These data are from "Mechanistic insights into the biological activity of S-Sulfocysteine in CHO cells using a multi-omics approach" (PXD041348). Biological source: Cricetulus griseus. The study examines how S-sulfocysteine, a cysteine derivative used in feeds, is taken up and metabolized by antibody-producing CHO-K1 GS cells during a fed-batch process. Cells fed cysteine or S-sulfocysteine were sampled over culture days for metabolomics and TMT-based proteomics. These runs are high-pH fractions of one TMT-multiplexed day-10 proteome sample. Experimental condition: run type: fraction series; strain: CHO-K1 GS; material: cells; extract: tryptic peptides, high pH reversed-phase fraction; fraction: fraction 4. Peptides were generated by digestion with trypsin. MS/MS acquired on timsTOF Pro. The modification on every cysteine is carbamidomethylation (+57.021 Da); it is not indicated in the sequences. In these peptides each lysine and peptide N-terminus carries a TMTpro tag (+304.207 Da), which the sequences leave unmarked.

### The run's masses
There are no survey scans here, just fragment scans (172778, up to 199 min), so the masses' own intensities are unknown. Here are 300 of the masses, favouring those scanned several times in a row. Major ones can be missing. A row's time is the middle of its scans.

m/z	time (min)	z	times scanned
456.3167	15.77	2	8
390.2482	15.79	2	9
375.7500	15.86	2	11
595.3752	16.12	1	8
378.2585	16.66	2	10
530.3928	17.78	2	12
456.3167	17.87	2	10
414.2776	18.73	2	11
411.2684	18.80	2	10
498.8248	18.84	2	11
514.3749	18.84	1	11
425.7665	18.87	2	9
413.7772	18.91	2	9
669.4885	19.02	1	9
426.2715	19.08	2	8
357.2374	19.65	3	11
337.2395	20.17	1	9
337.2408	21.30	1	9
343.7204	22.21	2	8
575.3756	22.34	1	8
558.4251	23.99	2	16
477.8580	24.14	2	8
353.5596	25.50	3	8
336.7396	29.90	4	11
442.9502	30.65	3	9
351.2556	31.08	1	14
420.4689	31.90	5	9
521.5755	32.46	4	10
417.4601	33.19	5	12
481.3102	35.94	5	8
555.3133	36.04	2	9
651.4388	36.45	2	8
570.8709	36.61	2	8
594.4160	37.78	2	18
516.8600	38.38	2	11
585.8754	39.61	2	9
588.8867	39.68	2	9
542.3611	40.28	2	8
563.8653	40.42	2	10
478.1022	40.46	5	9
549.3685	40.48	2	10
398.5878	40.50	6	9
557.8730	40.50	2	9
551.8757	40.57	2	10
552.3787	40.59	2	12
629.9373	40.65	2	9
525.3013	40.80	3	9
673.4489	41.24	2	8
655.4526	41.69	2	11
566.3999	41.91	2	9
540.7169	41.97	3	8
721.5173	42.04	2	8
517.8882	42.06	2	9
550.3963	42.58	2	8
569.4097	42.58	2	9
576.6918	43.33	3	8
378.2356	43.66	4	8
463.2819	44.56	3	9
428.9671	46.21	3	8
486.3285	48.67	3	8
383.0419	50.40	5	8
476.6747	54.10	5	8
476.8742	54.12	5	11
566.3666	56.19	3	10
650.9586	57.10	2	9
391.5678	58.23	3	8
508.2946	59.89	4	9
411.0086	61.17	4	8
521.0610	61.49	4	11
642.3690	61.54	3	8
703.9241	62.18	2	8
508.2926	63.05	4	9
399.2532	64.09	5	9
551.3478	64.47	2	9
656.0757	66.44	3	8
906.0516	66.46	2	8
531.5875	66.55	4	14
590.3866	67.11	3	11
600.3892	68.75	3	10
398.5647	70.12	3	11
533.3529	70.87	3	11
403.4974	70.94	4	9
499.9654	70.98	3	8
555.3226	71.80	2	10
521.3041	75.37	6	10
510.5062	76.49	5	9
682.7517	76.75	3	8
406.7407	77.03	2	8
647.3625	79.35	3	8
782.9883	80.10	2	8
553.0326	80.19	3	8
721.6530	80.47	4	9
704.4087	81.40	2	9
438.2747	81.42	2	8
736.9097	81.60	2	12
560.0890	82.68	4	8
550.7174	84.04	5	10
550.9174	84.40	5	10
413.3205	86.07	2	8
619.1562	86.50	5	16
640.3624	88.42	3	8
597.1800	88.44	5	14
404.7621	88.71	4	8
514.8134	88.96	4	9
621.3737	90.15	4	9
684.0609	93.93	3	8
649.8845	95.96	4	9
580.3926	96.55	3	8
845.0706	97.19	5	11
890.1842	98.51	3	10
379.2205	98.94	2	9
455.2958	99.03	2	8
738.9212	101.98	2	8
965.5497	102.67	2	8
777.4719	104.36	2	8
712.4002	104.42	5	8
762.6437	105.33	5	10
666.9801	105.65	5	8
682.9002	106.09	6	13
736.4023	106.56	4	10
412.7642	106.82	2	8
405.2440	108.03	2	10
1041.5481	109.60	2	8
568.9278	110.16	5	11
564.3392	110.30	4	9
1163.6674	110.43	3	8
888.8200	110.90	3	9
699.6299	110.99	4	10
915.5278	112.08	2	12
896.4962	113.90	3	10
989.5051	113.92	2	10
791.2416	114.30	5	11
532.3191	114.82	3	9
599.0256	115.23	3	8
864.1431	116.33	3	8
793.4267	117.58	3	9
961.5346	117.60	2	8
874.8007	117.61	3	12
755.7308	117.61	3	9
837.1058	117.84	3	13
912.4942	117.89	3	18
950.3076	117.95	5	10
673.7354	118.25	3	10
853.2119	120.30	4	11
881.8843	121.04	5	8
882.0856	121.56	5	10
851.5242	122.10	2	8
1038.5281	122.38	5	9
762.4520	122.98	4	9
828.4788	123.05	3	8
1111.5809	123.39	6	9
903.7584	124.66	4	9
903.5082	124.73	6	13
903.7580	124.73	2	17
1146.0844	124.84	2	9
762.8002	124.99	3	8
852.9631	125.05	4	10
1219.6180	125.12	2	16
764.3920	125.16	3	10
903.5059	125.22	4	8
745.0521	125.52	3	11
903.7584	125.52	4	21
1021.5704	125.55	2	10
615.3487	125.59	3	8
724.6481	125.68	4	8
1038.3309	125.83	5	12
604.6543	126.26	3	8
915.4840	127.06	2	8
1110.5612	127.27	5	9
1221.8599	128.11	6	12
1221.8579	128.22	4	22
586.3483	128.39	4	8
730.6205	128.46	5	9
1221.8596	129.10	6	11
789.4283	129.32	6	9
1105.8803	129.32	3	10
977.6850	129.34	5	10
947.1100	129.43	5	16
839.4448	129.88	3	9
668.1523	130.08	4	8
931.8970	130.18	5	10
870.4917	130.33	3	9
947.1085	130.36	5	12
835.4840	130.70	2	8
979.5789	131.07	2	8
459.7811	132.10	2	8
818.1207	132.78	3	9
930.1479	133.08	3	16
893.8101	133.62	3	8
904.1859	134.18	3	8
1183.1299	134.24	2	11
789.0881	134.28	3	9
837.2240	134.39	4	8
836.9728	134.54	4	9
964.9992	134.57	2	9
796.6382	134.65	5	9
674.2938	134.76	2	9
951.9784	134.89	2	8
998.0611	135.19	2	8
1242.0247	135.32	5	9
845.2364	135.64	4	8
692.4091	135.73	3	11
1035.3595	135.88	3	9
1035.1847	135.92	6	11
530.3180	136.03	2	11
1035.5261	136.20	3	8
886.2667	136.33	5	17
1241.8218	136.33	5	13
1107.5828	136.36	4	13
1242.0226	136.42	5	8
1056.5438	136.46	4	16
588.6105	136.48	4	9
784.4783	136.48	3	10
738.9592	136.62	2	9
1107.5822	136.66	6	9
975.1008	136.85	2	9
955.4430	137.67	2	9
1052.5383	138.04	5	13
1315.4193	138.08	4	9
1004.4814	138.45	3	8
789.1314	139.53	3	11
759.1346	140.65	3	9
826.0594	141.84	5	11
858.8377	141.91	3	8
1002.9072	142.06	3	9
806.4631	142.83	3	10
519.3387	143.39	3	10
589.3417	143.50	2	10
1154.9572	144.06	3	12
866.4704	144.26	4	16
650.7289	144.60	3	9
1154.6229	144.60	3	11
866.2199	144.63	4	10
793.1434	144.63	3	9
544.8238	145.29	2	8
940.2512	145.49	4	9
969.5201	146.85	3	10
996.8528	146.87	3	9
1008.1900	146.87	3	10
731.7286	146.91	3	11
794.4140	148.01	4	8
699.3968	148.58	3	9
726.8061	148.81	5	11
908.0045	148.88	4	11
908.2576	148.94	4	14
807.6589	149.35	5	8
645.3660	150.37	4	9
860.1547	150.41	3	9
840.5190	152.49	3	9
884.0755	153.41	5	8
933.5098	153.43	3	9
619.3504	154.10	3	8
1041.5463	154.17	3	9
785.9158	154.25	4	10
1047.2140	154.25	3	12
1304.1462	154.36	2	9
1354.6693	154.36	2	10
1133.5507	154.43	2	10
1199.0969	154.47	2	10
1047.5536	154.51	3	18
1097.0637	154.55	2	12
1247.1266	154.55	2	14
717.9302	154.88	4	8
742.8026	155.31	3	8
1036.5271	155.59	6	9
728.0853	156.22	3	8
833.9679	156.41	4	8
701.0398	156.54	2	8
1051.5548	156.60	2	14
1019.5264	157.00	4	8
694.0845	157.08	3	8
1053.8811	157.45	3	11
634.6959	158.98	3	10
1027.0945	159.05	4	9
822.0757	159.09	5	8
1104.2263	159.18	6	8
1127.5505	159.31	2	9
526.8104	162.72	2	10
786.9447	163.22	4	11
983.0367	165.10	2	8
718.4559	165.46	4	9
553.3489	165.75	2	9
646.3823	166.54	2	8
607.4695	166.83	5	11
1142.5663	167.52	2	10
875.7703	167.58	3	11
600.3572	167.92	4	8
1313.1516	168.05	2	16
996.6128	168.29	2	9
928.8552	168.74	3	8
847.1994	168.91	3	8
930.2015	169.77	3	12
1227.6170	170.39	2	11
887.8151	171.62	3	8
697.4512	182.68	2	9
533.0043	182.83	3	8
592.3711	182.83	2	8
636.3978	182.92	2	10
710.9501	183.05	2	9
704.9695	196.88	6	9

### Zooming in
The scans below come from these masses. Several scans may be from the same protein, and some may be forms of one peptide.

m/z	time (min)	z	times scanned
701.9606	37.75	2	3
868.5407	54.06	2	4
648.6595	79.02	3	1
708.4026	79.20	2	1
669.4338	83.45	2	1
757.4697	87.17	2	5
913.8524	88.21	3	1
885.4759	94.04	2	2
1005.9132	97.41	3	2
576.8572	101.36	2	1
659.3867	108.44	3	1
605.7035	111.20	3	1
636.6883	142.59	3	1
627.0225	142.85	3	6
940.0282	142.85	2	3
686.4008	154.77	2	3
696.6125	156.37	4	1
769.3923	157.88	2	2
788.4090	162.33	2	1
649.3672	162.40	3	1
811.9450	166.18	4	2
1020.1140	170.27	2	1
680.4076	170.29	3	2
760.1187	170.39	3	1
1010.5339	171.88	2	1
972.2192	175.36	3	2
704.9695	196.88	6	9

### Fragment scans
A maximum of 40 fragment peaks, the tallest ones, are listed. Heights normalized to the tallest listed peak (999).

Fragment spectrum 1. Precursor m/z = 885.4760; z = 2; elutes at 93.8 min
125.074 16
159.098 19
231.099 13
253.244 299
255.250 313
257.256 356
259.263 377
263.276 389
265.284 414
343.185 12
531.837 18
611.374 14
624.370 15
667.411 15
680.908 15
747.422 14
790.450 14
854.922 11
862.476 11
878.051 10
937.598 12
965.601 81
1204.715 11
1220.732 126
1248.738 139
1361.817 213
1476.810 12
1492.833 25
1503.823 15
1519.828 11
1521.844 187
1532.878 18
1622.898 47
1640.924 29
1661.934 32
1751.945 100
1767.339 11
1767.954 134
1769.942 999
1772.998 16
What each peak is: 965.60 b3 +KNN, 531.84 b4++ +P, 1248.74 b5 +W, 1361.82 b6 +L, 1521.84 b7 +C, 1622.90 b8 +T, 231.10 y2-H2O, 1503.82 b7-H2O, 937.60 a3, 1220.73 a5, 1769.94 precursor
Match: KNNPWLCTE
Posterior probability: 0.99

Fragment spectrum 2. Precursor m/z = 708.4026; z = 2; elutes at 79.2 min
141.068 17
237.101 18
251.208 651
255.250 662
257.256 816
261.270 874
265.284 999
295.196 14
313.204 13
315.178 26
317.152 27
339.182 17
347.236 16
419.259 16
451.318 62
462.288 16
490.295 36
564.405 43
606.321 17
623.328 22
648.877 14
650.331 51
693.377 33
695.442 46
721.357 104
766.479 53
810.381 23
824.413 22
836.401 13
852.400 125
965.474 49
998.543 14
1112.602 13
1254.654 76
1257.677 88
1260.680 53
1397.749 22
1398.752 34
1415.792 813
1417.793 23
What each peak is: 451.32 y1 +K, 564.41 y2 +L, 695.44 y3 +M, 766.48 y4 +A, 419.26 b1 +N, 490.30 b2 +A, 650.33 b3 +C, 721.36 b4 +A, 852.40 b5 +M, 965.47 b6 +L, 1415.79 precursor
Match: NACAMLK
Posterior probability: 0.90

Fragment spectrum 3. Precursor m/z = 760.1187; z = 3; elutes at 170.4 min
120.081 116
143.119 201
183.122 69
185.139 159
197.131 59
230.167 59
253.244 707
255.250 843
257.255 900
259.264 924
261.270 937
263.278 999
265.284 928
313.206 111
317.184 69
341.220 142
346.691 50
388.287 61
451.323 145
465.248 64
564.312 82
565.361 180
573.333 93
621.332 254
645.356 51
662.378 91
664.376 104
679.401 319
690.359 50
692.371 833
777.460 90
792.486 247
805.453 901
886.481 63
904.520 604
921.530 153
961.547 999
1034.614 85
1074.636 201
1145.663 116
What each peak is: 451.32 y1 +K, 565.36 y2 +N, 679.40 y3 +N, 792.49 y4 +L, 921.53 y5 +E, 1034.61 y6 +L, 465.25 b1 +C, 564.31 b2 +V, 621.33 b3 +G, 692.37 b4 +A, 805.45 b5 +L, 904.52 b6 +V, 961.55 b7 +G, 1074.64 b8 +L, 1145.66 b9 +A, 662.38 y3-NH3, 664.38 a4, 777.46 a5, 341.22 internal-VGAL
Match: CVGALVGLAVLELNNK
Posterior probability: 0.99

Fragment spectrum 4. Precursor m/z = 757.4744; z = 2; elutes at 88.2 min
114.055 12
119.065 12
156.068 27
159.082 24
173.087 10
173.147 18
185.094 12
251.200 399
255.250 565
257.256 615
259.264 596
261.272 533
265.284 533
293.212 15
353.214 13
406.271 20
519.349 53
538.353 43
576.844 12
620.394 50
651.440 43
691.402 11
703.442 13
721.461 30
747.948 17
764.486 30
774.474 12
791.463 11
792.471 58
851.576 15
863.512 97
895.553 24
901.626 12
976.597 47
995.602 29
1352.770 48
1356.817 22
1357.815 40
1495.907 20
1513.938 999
What each peak is: 538.35 y2 +SK, 651.44 y3 +I, 995.60 y7, 519.35 b2 +TI, 620.39 b3 +T, 792.47 b5 +TA, 863.51 b6 +A, 976.60 b7 +I, 703.44 b4-H2O, 774.47 b5-H2O, 764.49 a5, 1513.94 precursor
Match: TITTAAISK
Posterior probability: 0.90

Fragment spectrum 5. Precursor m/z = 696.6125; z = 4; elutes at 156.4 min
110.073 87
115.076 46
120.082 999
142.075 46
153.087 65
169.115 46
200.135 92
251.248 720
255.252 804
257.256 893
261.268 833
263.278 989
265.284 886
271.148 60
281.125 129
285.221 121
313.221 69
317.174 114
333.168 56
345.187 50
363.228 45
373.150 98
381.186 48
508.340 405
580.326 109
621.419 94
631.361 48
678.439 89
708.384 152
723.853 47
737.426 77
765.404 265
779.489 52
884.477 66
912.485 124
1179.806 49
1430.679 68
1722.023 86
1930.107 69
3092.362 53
What each peak is: 508.34 y2 +GK, 621.42 y3 +I, 678.44 y4 +G, 779.49 y5 +T, 580.33 b3 +STS, 708.38 b4 +Q, 765.40 b5 +G, 912.49 b6 +F, 884.48 a6, 120.08 immonium F
Match: STSQGFCFNILCVGETGIGK
Posterior probability: 0.90

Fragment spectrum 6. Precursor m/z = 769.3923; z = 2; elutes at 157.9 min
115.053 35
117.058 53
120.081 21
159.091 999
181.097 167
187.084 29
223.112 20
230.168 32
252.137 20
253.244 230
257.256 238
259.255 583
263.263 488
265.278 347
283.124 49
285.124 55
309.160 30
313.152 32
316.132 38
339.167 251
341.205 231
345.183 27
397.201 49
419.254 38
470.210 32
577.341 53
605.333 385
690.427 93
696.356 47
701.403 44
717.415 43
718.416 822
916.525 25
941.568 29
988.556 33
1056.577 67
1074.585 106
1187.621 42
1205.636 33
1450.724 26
What each peak is: 419.25 b1 +N, 605.33 b2 +W, 718.42 b3 +I, 916.53 b5 +PT, 1074.59 b7 +AS, 1205.64 b8 +M, 1056.58 b7-H2O, 1187.62 b8-H2O, 577.34 a2, 690.43 a3, 159.09 immonium W
Match: NWIPTASMWGA
Posterior probability: 0.99

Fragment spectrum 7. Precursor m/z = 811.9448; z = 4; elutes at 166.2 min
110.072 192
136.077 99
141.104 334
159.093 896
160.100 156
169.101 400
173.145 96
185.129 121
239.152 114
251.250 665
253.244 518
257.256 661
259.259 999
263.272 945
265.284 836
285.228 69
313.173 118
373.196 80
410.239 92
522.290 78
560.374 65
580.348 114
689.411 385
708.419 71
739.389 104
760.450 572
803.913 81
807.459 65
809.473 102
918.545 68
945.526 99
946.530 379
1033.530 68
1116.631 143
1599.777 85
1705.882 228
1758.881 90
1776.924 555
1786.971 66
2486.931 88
What each peak is: 708.42 y3 +QEK, 809.47 y4 +T, 739.39 y11++, 803.91 y12++ +E, 1705.88 y13 +V, 1776.92 y14 +A, 560.37 b3 +AAL, 689.41 b4 +E, 760.45 b5 +A, 946.53 b6 +W, 1758.88 y14-H2O, 410.24 internal-PALQ, 110.07 immonium H, 159.09 immonium W
Match: AALEAWPALQIAVENGFGGVHTQEK
Posterior probability: 0.90

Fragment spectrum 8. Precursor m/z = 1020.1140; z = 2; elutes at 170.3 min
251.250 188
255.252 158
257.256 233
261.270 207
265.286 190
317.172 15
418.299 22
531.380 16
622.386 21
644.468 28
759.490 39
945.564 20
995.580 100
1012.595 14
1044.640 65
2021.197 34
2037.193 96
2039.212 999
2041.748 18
What each peak is: 622.39 y3 +NGK, 995.58 y6 +PYI, 418.30 b1 +L, 531.38 b2 +I, 644.47 b3 +L, 759.49 b4 +D, 945.56 b5 +W, 1044.64 b6 +V, 2039.21 precursor
Match: LILDWVPYINGK
Posterior probability: 0.90

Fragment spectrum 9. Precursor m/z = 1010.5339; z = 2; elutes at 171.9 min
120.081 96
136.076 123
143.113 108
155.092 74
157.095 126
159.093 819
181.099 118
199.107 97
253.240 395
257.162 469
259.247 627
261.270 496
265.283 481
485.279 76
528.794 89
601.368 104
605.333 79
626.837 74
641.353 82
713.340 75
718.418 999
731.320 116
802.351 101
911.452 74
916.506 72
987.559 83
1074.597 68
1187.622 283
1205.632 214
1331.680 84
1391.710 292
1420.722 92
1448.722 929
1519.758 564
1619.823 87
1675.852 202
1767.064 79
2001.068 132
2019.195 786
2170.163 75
Compared with scan 6, this peptide measures about 482.28 Da heavier. Recurring here: scan 6's b2, b3, b5, b7 and b8.
What each peak is: 605.33 b2 +NW, 718.42 b3 +I, 916.51 b5 +PT, 987.56 b6 +A, 1074.60 b7 +S, 1205.63 b8 +M, 1391.71 b9 +W, 1448.72 b10 +G, 1519.76 b11 +A, 1675.85 b13 +VG, 157.10 y2-H2O, 1187.62 b8-H2O, 1420.72 a10, 199.11 internal-PT, 159.09 immonium W
Match: NWIPTASMWGAVGAVGV
Posterior probability: 0.99

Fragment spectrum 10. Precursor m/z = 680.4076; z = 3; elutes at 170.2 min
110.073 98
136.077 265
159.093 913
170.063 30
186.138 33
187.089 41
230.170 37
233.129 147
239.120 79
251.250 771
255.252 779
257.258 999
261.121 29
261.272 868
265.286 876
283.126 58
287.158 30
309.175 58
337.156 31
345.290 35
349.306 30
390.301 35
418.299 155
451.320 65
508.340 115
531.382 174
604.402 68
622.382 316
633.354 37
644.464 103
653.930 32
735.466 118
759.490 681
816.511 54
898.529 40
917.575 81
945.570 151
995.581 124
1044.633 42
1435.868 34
Same neutral mass as scan 8, at another charge and at about the same time. Recurring here: that scan's b1, b2, b3, b4, b5, b6, y3 and y6.
What each peak is: 451.32 y1 +K, 508.34 y2 +G, 622.38 y3 +N, 735.47 y4 +I, 898.53 y5 +Y, 995.58 y6 +P, 418.30 b1 +L, 531.38 b2 +I, 644.46 b3 +L, 759.49 b4 +D, 945.57 b5 +W, 1044.63 b6 +V, 390.30 a1, 917.58 a5, 136.08 immonium Y, 159.09 immonium W
Match: LILDWVPYINGK
Posterior probability: 0.99

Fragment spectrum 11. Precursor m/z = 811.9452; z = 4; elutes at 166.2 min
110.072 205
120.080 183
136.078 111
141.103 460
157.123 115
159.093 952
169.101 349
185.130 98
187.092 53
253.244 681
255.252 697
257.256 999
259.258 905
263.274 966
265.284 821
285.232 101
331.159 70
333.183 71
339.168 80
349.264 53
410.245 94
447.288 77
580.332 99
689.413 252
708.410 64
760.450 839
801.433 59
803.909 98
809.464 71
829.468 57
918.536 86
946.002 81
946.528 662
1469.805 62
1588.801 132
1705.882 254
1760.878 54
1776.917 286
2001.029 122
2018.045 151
The same precursor as scan 7 and at about the same time. Shared peaks include that scan's b4, b5, b6, y4, y12++, y13 and y14.
What each peak is: 809.46 y4, 803.91 y12++, 1705.88 y13 +V, 1776.92 y14 +A, 2018.05 y16 +QI, 447.29 b2 +AA, 689.41 b4 +LE, 760.45 b5 +A, 946.53 b6 +W, 1588.80 y12-H2O, 2001.03 y16-NH3, 918.54 a6, 110.07 immonium H, 120.08 immonium F, 159.09 immonium W
Match: AALEAWPALQIAVENGFGGVHTQEK
Posterior probability: 0.90

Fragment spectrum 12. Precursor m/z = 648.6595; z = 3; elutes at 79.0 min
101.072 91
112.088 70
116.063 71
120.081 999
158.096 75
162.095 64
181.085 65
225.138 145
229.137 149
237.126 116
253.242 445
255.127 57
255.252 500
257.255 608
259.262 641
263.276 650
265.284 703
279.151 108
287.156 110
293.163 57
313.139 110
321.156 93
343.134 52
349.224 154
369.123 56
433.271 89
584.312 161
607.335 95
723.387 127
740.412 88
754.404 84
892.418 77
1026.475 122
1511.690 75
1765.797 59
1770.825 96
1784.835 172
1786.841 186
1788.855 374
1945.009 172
What each peak is: 584.31 y5, 740.41 y6 +R, 1511.69 y13, 433.27 b1 +Q, 607.34 b3 +SS, 754.40 b4 +F, 723.39 y6-NH3, 1026.48 y9-NH3, 101.07 immonium Q, 112.09 immonium R-NH3, 120.08 immonium F
Match: QSSFFGMDRPSQPR
Posterior probability: 0.90

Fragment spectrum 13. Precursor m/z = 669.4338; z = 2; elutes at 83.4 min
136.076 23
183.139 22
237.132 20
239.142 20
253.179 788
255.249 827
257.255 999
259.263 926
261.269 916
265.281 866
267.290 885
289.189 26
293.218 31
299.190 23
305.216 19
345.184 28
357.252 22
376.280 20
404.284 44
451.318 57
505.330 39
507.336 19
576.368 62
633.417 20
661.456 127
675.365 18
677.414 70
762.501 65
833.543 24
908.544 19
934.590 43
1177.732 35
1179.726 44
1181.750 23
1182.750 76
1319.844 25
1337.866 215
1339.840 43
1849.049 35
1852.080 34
What each peak is: 451.32 y1 +K, 661.46 y3 +PL, 762.50 y4 +T, 833.54 y5 +A, 934.59 y6 +T, 404.28 b1 +V, 505.33 b2 +T, 576.37 b3 +A, 677.41 b4 +T, 1337.87 precursor, 305.22 tag ion
Match: VTATPLK
Posterior probability: 0.90

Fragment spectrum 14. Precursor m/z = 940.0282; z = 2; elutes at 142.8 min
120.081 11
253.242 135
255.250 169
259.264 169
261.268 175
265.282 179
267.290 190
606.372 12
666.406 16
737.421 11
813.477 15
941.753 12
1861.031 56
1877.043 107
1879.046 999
What each peak is: 666.41 y3 +NTK, 813.48 y4 +F, 606.37 b3 +STL, 737.42 b4 +M, 1879.05 precursor, 120.08 immonium F
Match: STLMDTLFNTK
Posterior probability: 0.90

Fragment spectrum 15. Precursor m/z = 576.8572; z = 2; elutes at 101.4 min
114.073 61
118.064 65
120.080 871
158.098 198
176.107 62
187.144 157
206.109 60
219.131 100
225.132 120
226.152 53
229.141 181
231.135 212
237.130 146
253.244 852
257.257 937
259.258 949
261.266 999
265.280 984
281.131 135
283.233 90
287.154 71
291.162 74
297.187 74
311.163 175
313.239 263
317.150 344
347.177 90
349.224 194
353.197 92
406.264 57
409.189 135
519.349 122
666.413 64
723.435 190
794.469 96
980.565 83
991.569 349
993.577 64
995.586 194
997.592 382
What each peak is: 406.26 b1 +T, 519.35 b2 +L, 666.41 b3 +F, 723.44 b4 +G, 794.47 b5 +A, 120.08 immonium F
Match: TLFGAAIR
Posterior probability: 0.90

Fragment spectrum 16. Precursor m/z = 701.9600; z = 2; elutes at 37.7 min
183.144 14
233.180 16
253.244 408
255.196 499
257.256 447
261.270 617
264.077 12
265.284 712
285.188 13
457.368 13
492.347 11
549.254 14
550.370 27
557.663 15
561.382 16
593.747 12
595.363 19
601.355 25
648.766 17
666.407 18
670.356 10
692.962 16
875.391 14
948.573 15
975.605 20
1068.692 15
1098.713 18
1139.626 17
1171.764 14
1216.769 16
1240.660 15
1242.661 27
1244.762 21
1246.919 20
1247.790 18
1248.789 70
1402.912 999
What each peak is: none
Match: no reliable match

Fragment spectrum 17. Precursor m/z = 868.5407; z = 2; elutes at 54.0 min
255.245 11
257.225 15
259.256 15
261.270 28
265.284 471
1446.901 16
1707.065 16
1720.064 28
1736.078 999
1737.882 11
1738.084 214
What each peak is: none
Match: no reliable match

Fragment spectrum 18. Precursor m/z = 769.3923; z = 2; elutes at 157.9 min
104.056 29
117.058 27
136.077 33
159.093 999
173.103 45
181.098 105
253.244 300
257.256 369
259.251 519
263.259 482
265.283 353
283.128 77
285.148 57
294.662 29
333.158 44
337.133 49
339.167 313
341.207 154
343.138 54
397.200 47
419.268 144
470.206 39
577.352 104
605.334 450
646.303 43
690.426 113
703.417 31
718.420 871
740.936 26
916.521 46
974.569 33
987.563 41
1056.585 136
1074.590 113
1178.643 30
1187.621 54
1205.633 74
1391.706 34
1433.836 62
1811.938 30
Same precursor as scan 6 and at about the same time. Recurring here: scan 6's b2, b3, b5, b7 and b8.
What each peak is: 333.16 y3 +WGA, 605.33 b2 +NW, 718.42 b3 +I, 916.52 b5 +PT, 987.56 b6 +A, 1074.59 b7 +S, 1205.63 b8 +M, 1391.71 b9 +W, 1056.59 b7-H2O, 1187.62 b8-H2O, 690.43 a3, 159.09 immonium W
Match: NWIPTASMWGA
Posterior probability: 0.99

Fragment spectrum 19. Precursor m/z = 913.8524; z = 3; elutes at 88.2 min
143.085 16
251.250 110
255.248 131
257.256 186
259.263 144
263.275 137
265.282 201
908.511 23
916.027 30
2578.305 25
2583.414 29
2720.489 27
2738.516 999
What each peak is: none
Match: TAAELLQSQGSQAGGSQTLKR
Posterior probability: 0.60
Not ruled out: something else (prob. 0.40)

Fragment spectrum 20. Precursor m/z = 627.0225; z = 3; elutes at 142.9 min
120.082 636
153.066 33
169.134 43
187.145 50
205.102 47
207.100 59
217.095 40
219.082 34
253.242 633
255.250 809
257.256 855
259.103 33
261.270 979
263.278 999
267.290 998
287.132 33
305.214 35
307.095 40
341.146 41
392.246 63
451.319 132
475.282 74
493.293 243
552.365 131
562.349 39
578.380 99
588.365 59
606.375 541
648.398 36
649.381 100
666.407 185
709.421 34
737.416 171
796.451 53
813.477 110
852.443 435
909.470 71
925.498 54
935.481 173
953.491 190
Same neutral mass as scan 14, at another charge and at about the same time. Recurring here: that scan's b3, b4, y3 and y4.
What each peak is: 451.32 y1 +K, 552.37 y2 +T, 666.41 y3 +N, 813.48 y4 +F, 392.25 b1 +S, 493.29 b2 +T, 606.38 b3 +L, 737.42 b4 +M, 852.44 b5 +D, 953.49 b6 +T, 648.40 y3-H2O, 649.38 y3-NH3, 796.45 y4-NH3, 475.28 b2-H2O, 588.37 b3-H2O, 935.48 b6-H2O, 578.38 a3, 709.42 a4, 925.50 a6, 120.08 immonium F, 305.21 tag ion
Match: STLMDTLFNTK
Posterior probability: 0.99

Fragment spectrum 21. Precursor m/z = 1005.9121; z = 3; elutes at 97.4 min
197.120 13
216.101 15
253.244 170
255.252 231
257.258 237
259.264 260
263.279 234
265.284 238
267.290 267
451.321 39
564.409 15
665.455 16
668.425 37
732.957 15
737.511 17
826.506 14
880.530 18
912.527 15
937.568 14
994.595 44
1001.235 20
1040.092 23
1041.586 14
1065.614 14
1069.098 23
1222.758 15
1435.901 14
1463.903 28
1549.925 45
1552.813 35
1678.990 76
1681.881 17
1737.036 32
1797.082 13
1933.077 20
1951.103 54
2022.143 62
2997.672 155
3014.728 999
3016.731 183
What each peak is: 451.32 y1 +K, 564.41 y2 +L, 665.46 y3 +T, 880.53 y5 +SQ, 937.57 y6 +G, 994.60 y7 +G, 1065.61 y8 +A, 1552.81 y13, 737.51 b1 +K, 1222.76 b6, 668.43 b7++ +L, 1463.90 b8 +Q, 1678.99 b10 +SQ, 1951.10 b13 +GSQ, 2022.14 b14 +A, 1040.09 b15++ +G, 1933.08 b13-H2O, 1435.90 a8
Match: KTAAELLQSQGSQAGGSQTLK
Posterior probability: 0.90

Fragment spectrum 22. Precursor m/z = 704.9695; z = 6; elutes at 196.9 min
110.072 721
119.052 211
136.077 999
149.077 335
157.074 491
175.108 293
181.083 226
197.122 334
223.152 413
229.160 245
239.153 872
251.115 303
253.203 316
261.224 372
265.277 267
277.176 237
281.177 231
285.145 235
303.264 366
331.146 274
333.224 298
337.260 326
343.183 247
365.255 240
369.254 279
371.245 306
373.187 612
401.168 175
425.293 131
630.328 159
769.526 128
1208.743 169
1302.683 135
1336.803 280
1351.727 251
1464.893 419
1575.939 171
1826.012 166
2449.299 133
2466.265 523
What each peak is: none
Match: not identified

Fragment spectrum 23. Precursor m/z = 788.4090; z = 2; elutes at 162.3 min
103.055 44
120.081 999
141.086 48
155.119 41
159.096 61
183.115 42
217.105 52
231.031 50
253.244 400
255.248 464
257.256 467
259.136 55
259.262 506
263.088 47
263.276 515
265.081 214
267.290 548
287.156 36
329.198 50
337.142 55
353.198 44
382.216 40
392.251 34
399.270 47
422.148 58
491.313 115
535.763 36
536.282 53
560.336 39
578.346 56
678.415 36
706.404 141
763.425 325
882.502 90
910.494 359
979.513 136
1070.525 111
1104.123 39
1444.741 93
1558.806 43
What each peak is: 491.31 b2 +SV, 578.35 b3 +S, 706.40 b4 +Q, 763.43 b5 +G, 910.49 b6 +F, 1070.53 b7 +C, 560.34 b3-H2O, 882.50 a6, 422.15 internal-CFN, 120.08 immonium F
Match: SVSQGFCFNIL
Posterior probability: 0.99

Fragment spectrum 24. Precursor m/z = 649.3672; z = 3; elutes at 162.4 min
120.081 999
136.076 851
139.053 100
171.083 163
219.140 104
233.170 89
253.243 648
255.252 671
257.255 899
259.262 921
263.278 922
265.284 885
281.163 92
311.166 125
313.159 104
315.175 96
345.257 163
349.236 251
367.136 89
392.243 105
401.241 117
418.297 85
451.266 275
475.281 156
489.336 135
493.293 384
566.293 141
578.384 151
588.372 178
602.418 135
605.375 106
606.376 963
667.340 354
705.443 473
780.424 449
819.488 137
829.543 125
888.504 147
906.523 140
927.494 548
What each peak is: 451.27 y3 +LYR, 566.29 y4 +D, 667.34 y5 +T, 780.42 y6 +L, 927.49 y7 +F, 392.24 b1 +S, 493.29 b2 +T, 606.38 b3 +L, 705.44 b4 +V, 819.49 b5 +N, 906.52 b6 +S, 475.28 b2-H2O, 588.37 b3-H2O, 888.50 b6-H2O, 578.38 a3, 120.08 immonium F, 136.08 immonium Y
Match: STLVNSLFLTDLYR
Posterior probability: 0.99

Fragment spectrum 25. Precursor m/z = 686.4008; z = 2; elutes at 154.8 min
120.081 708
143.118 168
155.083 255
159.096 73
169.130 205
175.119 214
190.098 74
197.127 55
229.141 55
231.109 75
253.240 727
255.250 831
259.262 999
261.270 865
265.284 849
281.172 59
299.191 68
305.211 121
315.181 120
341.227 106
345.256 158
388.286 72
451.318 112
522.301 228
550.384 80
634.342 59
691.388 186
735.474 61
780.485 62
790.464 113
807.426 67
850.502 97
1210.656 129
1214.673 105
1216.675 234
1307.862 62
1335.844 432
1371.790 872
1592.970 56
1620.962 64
What each peak is: 175.12 y1 +R, 522.30 y4 +SIF, 807.43 y7 +GLD, 735.47 b4, 850.50 b5 +D, 1371.79 precursor, 120.08 immonium F
Match: FIGLDSIFR
Posterior probability: 0.90

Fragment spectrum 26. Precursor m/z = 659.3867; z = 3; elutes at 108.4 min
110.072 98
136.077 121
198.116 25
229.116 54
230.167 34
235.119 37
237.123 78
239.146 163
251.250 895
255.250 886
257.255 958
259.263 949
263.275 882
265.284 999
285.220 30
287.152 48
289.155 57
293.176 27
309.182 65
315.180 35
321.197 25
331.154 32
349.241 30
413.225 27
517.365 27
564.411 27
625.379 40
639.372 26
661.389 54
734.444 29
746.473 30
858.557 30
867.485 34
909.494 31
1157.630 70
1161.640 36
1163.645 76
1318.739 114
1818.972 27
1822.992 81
What each peak is: 625.38 y3 +SSK, 517.37 b2 +LV, 858.56 b5 +VEL, 110.07 immonium H
Match: LVVELPHCVSSK
Posterior probability: 0.90

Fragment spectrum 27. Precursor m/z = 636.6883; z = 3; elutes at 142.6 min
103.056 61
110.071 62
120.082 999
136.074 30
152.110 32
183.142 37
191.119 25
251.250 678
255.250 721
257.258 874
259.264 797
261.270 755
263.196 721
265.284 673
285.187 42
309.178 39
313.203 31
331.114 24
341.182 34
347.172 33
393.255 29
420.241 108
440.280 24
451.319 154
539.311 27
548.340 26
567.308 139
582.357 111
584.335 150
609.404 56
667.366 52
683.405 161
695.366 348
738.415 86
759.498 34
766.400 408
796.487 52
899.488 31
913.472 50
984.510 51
What each peak is: 451.32 y1 +K, 582.36 y2 +M, 683.41 y3 +T, 796.49 y4 +L, 420.24 b1 +D, 567.31 b2 +F, 695.37 b3 +Q, 766.40 b4 +A, 913.47 b5 +F, 984.51 b6 +A, 539.31 a2, 667.37 a3, 347.17 internal-FQA, 120.08 immonium F
Match: DFQAFAQLTMK
Posterior probability: 0.99

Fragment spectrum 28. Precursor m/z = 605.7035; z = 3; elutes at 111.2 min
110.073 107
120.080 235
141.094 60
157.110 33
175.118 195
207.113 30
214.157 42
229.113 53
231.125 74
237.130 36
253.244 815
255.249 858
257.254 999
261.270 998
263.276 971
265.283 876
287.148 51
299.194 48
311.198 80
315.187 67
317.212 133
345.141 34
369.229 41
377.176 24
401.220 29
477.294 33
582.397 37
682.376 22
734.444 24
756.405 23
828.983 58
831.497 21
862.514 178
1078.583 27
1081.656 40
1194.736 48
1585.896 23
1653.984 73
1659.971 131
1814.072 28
What each peak is: 175.12 y1 +R, 734.44 y6, 862.51 y7 +Q, 1078.58 y9 +TD, 477.29 b3++ +KTD, 1081.66 b4 +Q, 1194.74 b5 +L, 120.08 immonium F
Match: KTDQLVSFLR
Posterior probability: 0.90

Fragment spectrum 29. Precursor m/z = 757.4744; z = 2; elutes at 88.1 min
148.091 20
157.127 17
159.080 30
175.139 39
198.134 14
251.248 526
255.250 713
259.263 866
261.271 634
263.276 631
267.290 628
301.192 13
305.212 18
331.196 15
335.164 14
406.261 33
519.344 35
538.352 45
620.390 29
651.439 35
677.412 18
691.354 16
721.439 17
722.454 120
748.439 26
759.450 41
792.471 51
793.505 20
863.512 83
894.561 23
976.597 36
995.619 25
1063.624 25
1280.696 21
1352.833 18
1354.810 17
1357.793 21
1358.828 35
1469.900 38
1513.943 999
The same precursor as scan 4 and at about the same time. The peaks in common include scan 4's b2, b3, b5, b6, b7, y2, y3 and y7.
What each peak is: 538.35 y2 +SK, 651.44 y3 +I, 793.51 y5 +AA, 894.56 y6 +T, 995.62 y7 +T, 406.26 b1 +T, 519.34 b2 +I, 620.39 b3 +T, 721.44 b4 +T, 792.47 b5 +A, 863.51 b6 +A, 976.60 b7 +I, 1063.62 b8 +S, 1513.94 precursor, 305.21 tag ion
Match: TITTAAISK
Posterior probability: 0.90

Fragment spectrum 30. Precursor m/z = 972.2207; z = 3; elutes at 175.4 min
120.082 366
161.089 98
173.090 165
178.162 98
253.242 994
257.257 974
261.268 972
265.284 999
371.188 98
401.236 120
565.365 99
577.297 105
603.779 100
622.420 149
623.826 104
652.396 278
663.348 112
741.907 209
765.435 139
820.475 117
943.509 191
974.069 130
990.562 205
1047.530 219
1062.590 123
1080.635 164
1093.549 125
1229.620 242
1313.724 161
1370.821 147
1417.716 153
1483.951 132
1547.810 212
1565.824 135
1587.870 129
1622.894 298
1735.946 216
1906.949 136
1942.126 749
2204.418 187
What each peak is: 565.37 y2 +NK, 652.40 y3 +S, 1080.64 y7, 1565.82 b12, 1735.95 b14 +GL, 1047.53 b7-NH3, 1547.81 b12-H2O
Match: ETQSINSSLSTLGLVIMALSNK
Posterior probability: 0.60
Not ruled out: something else (prob. 0.40)

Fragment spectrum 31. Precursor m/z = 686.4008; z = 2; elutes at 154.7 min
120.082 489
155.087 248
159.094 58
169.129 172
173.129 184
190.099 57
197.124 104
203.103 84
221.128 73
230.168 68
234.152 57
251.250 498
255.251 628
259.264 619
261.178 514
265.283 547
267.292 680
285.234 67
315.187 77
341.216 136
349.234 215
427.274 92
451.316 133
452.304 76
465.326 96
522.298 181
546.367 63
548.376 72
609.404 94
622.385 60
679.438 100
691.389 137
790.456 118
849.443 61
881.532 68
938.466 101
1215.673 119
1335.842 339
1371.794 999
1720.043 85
What each peak is: 522.30 y4, 622.39 b3 +FIG, 1371.79 precursor, 120.08 immonium F
Match: FIGLDSIFR
Posterior probability: 0.90

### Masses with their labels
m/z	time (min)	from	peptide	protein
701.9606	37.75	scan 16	unknown	-
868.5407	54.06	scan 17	unknown	-
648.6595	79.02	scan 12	QSSFFGMDRPSQPR	POFUT1
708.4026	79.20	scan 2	NACAMLK	POFUT1
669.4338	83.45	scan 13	VTATPLK	Tsr2
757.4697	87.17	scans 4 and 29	TITTAAISK	Mvd
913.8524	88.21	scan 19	TAAELLQSQGSQAGGSQTLKR (uncertain)	Septin6, if the peptide is right
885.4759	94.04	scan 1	KNNPWLCTE	Septin6
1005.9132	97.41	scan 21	KTAAELLQSQGSQAGGSQTLK	Septin6
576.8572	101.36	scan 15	TLFGAAIR	Tsr2
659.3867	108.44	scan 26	LVVELPHCVSSK	Ptgr3
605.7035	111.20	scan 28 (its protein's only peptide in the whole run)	KTDQLVSFLR	Ppp6r1 (rests on one peptide)
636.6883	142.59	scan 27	DFQAFAQLTMK	Mvd
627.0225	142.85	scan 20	STLMDTLFNTK	Septin6
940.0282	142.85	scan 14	STLMDTLFNTK	Septin6
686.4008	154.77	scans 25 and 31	FIGLDSIFR	Ptgr3
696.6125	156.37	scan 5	STSQGFCFNILCVGETGIGK	a variant or close relative of Septin6
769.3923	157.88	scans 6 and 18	NWIPTASMWGA	Cytochrome b-c1 complex subunit 10 (G3HF90)
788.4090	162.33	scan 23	SVSQGFCFNIL	Septin6
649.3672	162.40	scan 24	STLVNSLFLTDLYR	Septin4
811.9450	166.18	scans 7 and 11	AALEAWPALQIAVENGFGGVHTQEK	Tsr2
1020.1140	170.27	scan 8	LILDWVPYINGK	Cytochrome b-c1 complex subunit 10 (G3HF90)
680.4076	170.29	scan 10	LILDWVPYINGK	Cytochrome b-c1 complex subunit 10 (G3HF90)
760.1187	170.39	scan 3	CVGALVGLAVLELNNK	Ctr9
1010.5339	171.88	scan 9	NWIPTASMWGAVGAVGV	Cytochrome b-c1 complex subunit 10 (G3HF90)
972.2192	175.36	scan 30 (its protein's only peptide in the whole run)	ETQSINSSLSTLGLVIMALSNK (uncertain)	Kinesin-like protein KIFC1 (Q60443), if the peptide is right (rests on one peptide)
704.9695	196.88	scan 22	unknown	-

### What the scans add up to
- Scans 1, 5, 14, 20, 21 and 23: 5 peptides of Septin (Septin6, A0A9J7K1X3) or of its close relatives. Scan 19 may belong here too.
- Scans 2 and 12: 2 peptides of GDP-fucose protein O-fucosyltransferase 1 (POFUT1, P83337). These scans cover residues 251-257 and 376-389 of its 392 residues.
- Scans 4, 27 and 29: 2 peptides of Diphosphomevalonate decarboxylase (Mvd, G3GRT8). These scans cover residues 51-59 and 249-259 of its 401 residues.
- Scans 6, 8, 9, 10 and 18: 3 peptides of Cytochrome b-c1 complex subunit 10 (LOC100768142, G3HF90). These scans cover residues 16-32 and 40-51 of its 56 residues.
- Scans 7, 11, 13 and 15: 3 peptides of Pre-rRNA-processing protein TSR2 homolog (Tsr2, A0A061HUT4). These scans cover residues 11-43 and 123-129 of its 203 residues.
- Scans 25, 26 and 31: 2 peptides of 15-oxoprostaglandin 13-reductase (Ptgr3, A0A8C2N5X5). These scans cover residues 343-351 and 365-376 of its 377 residues.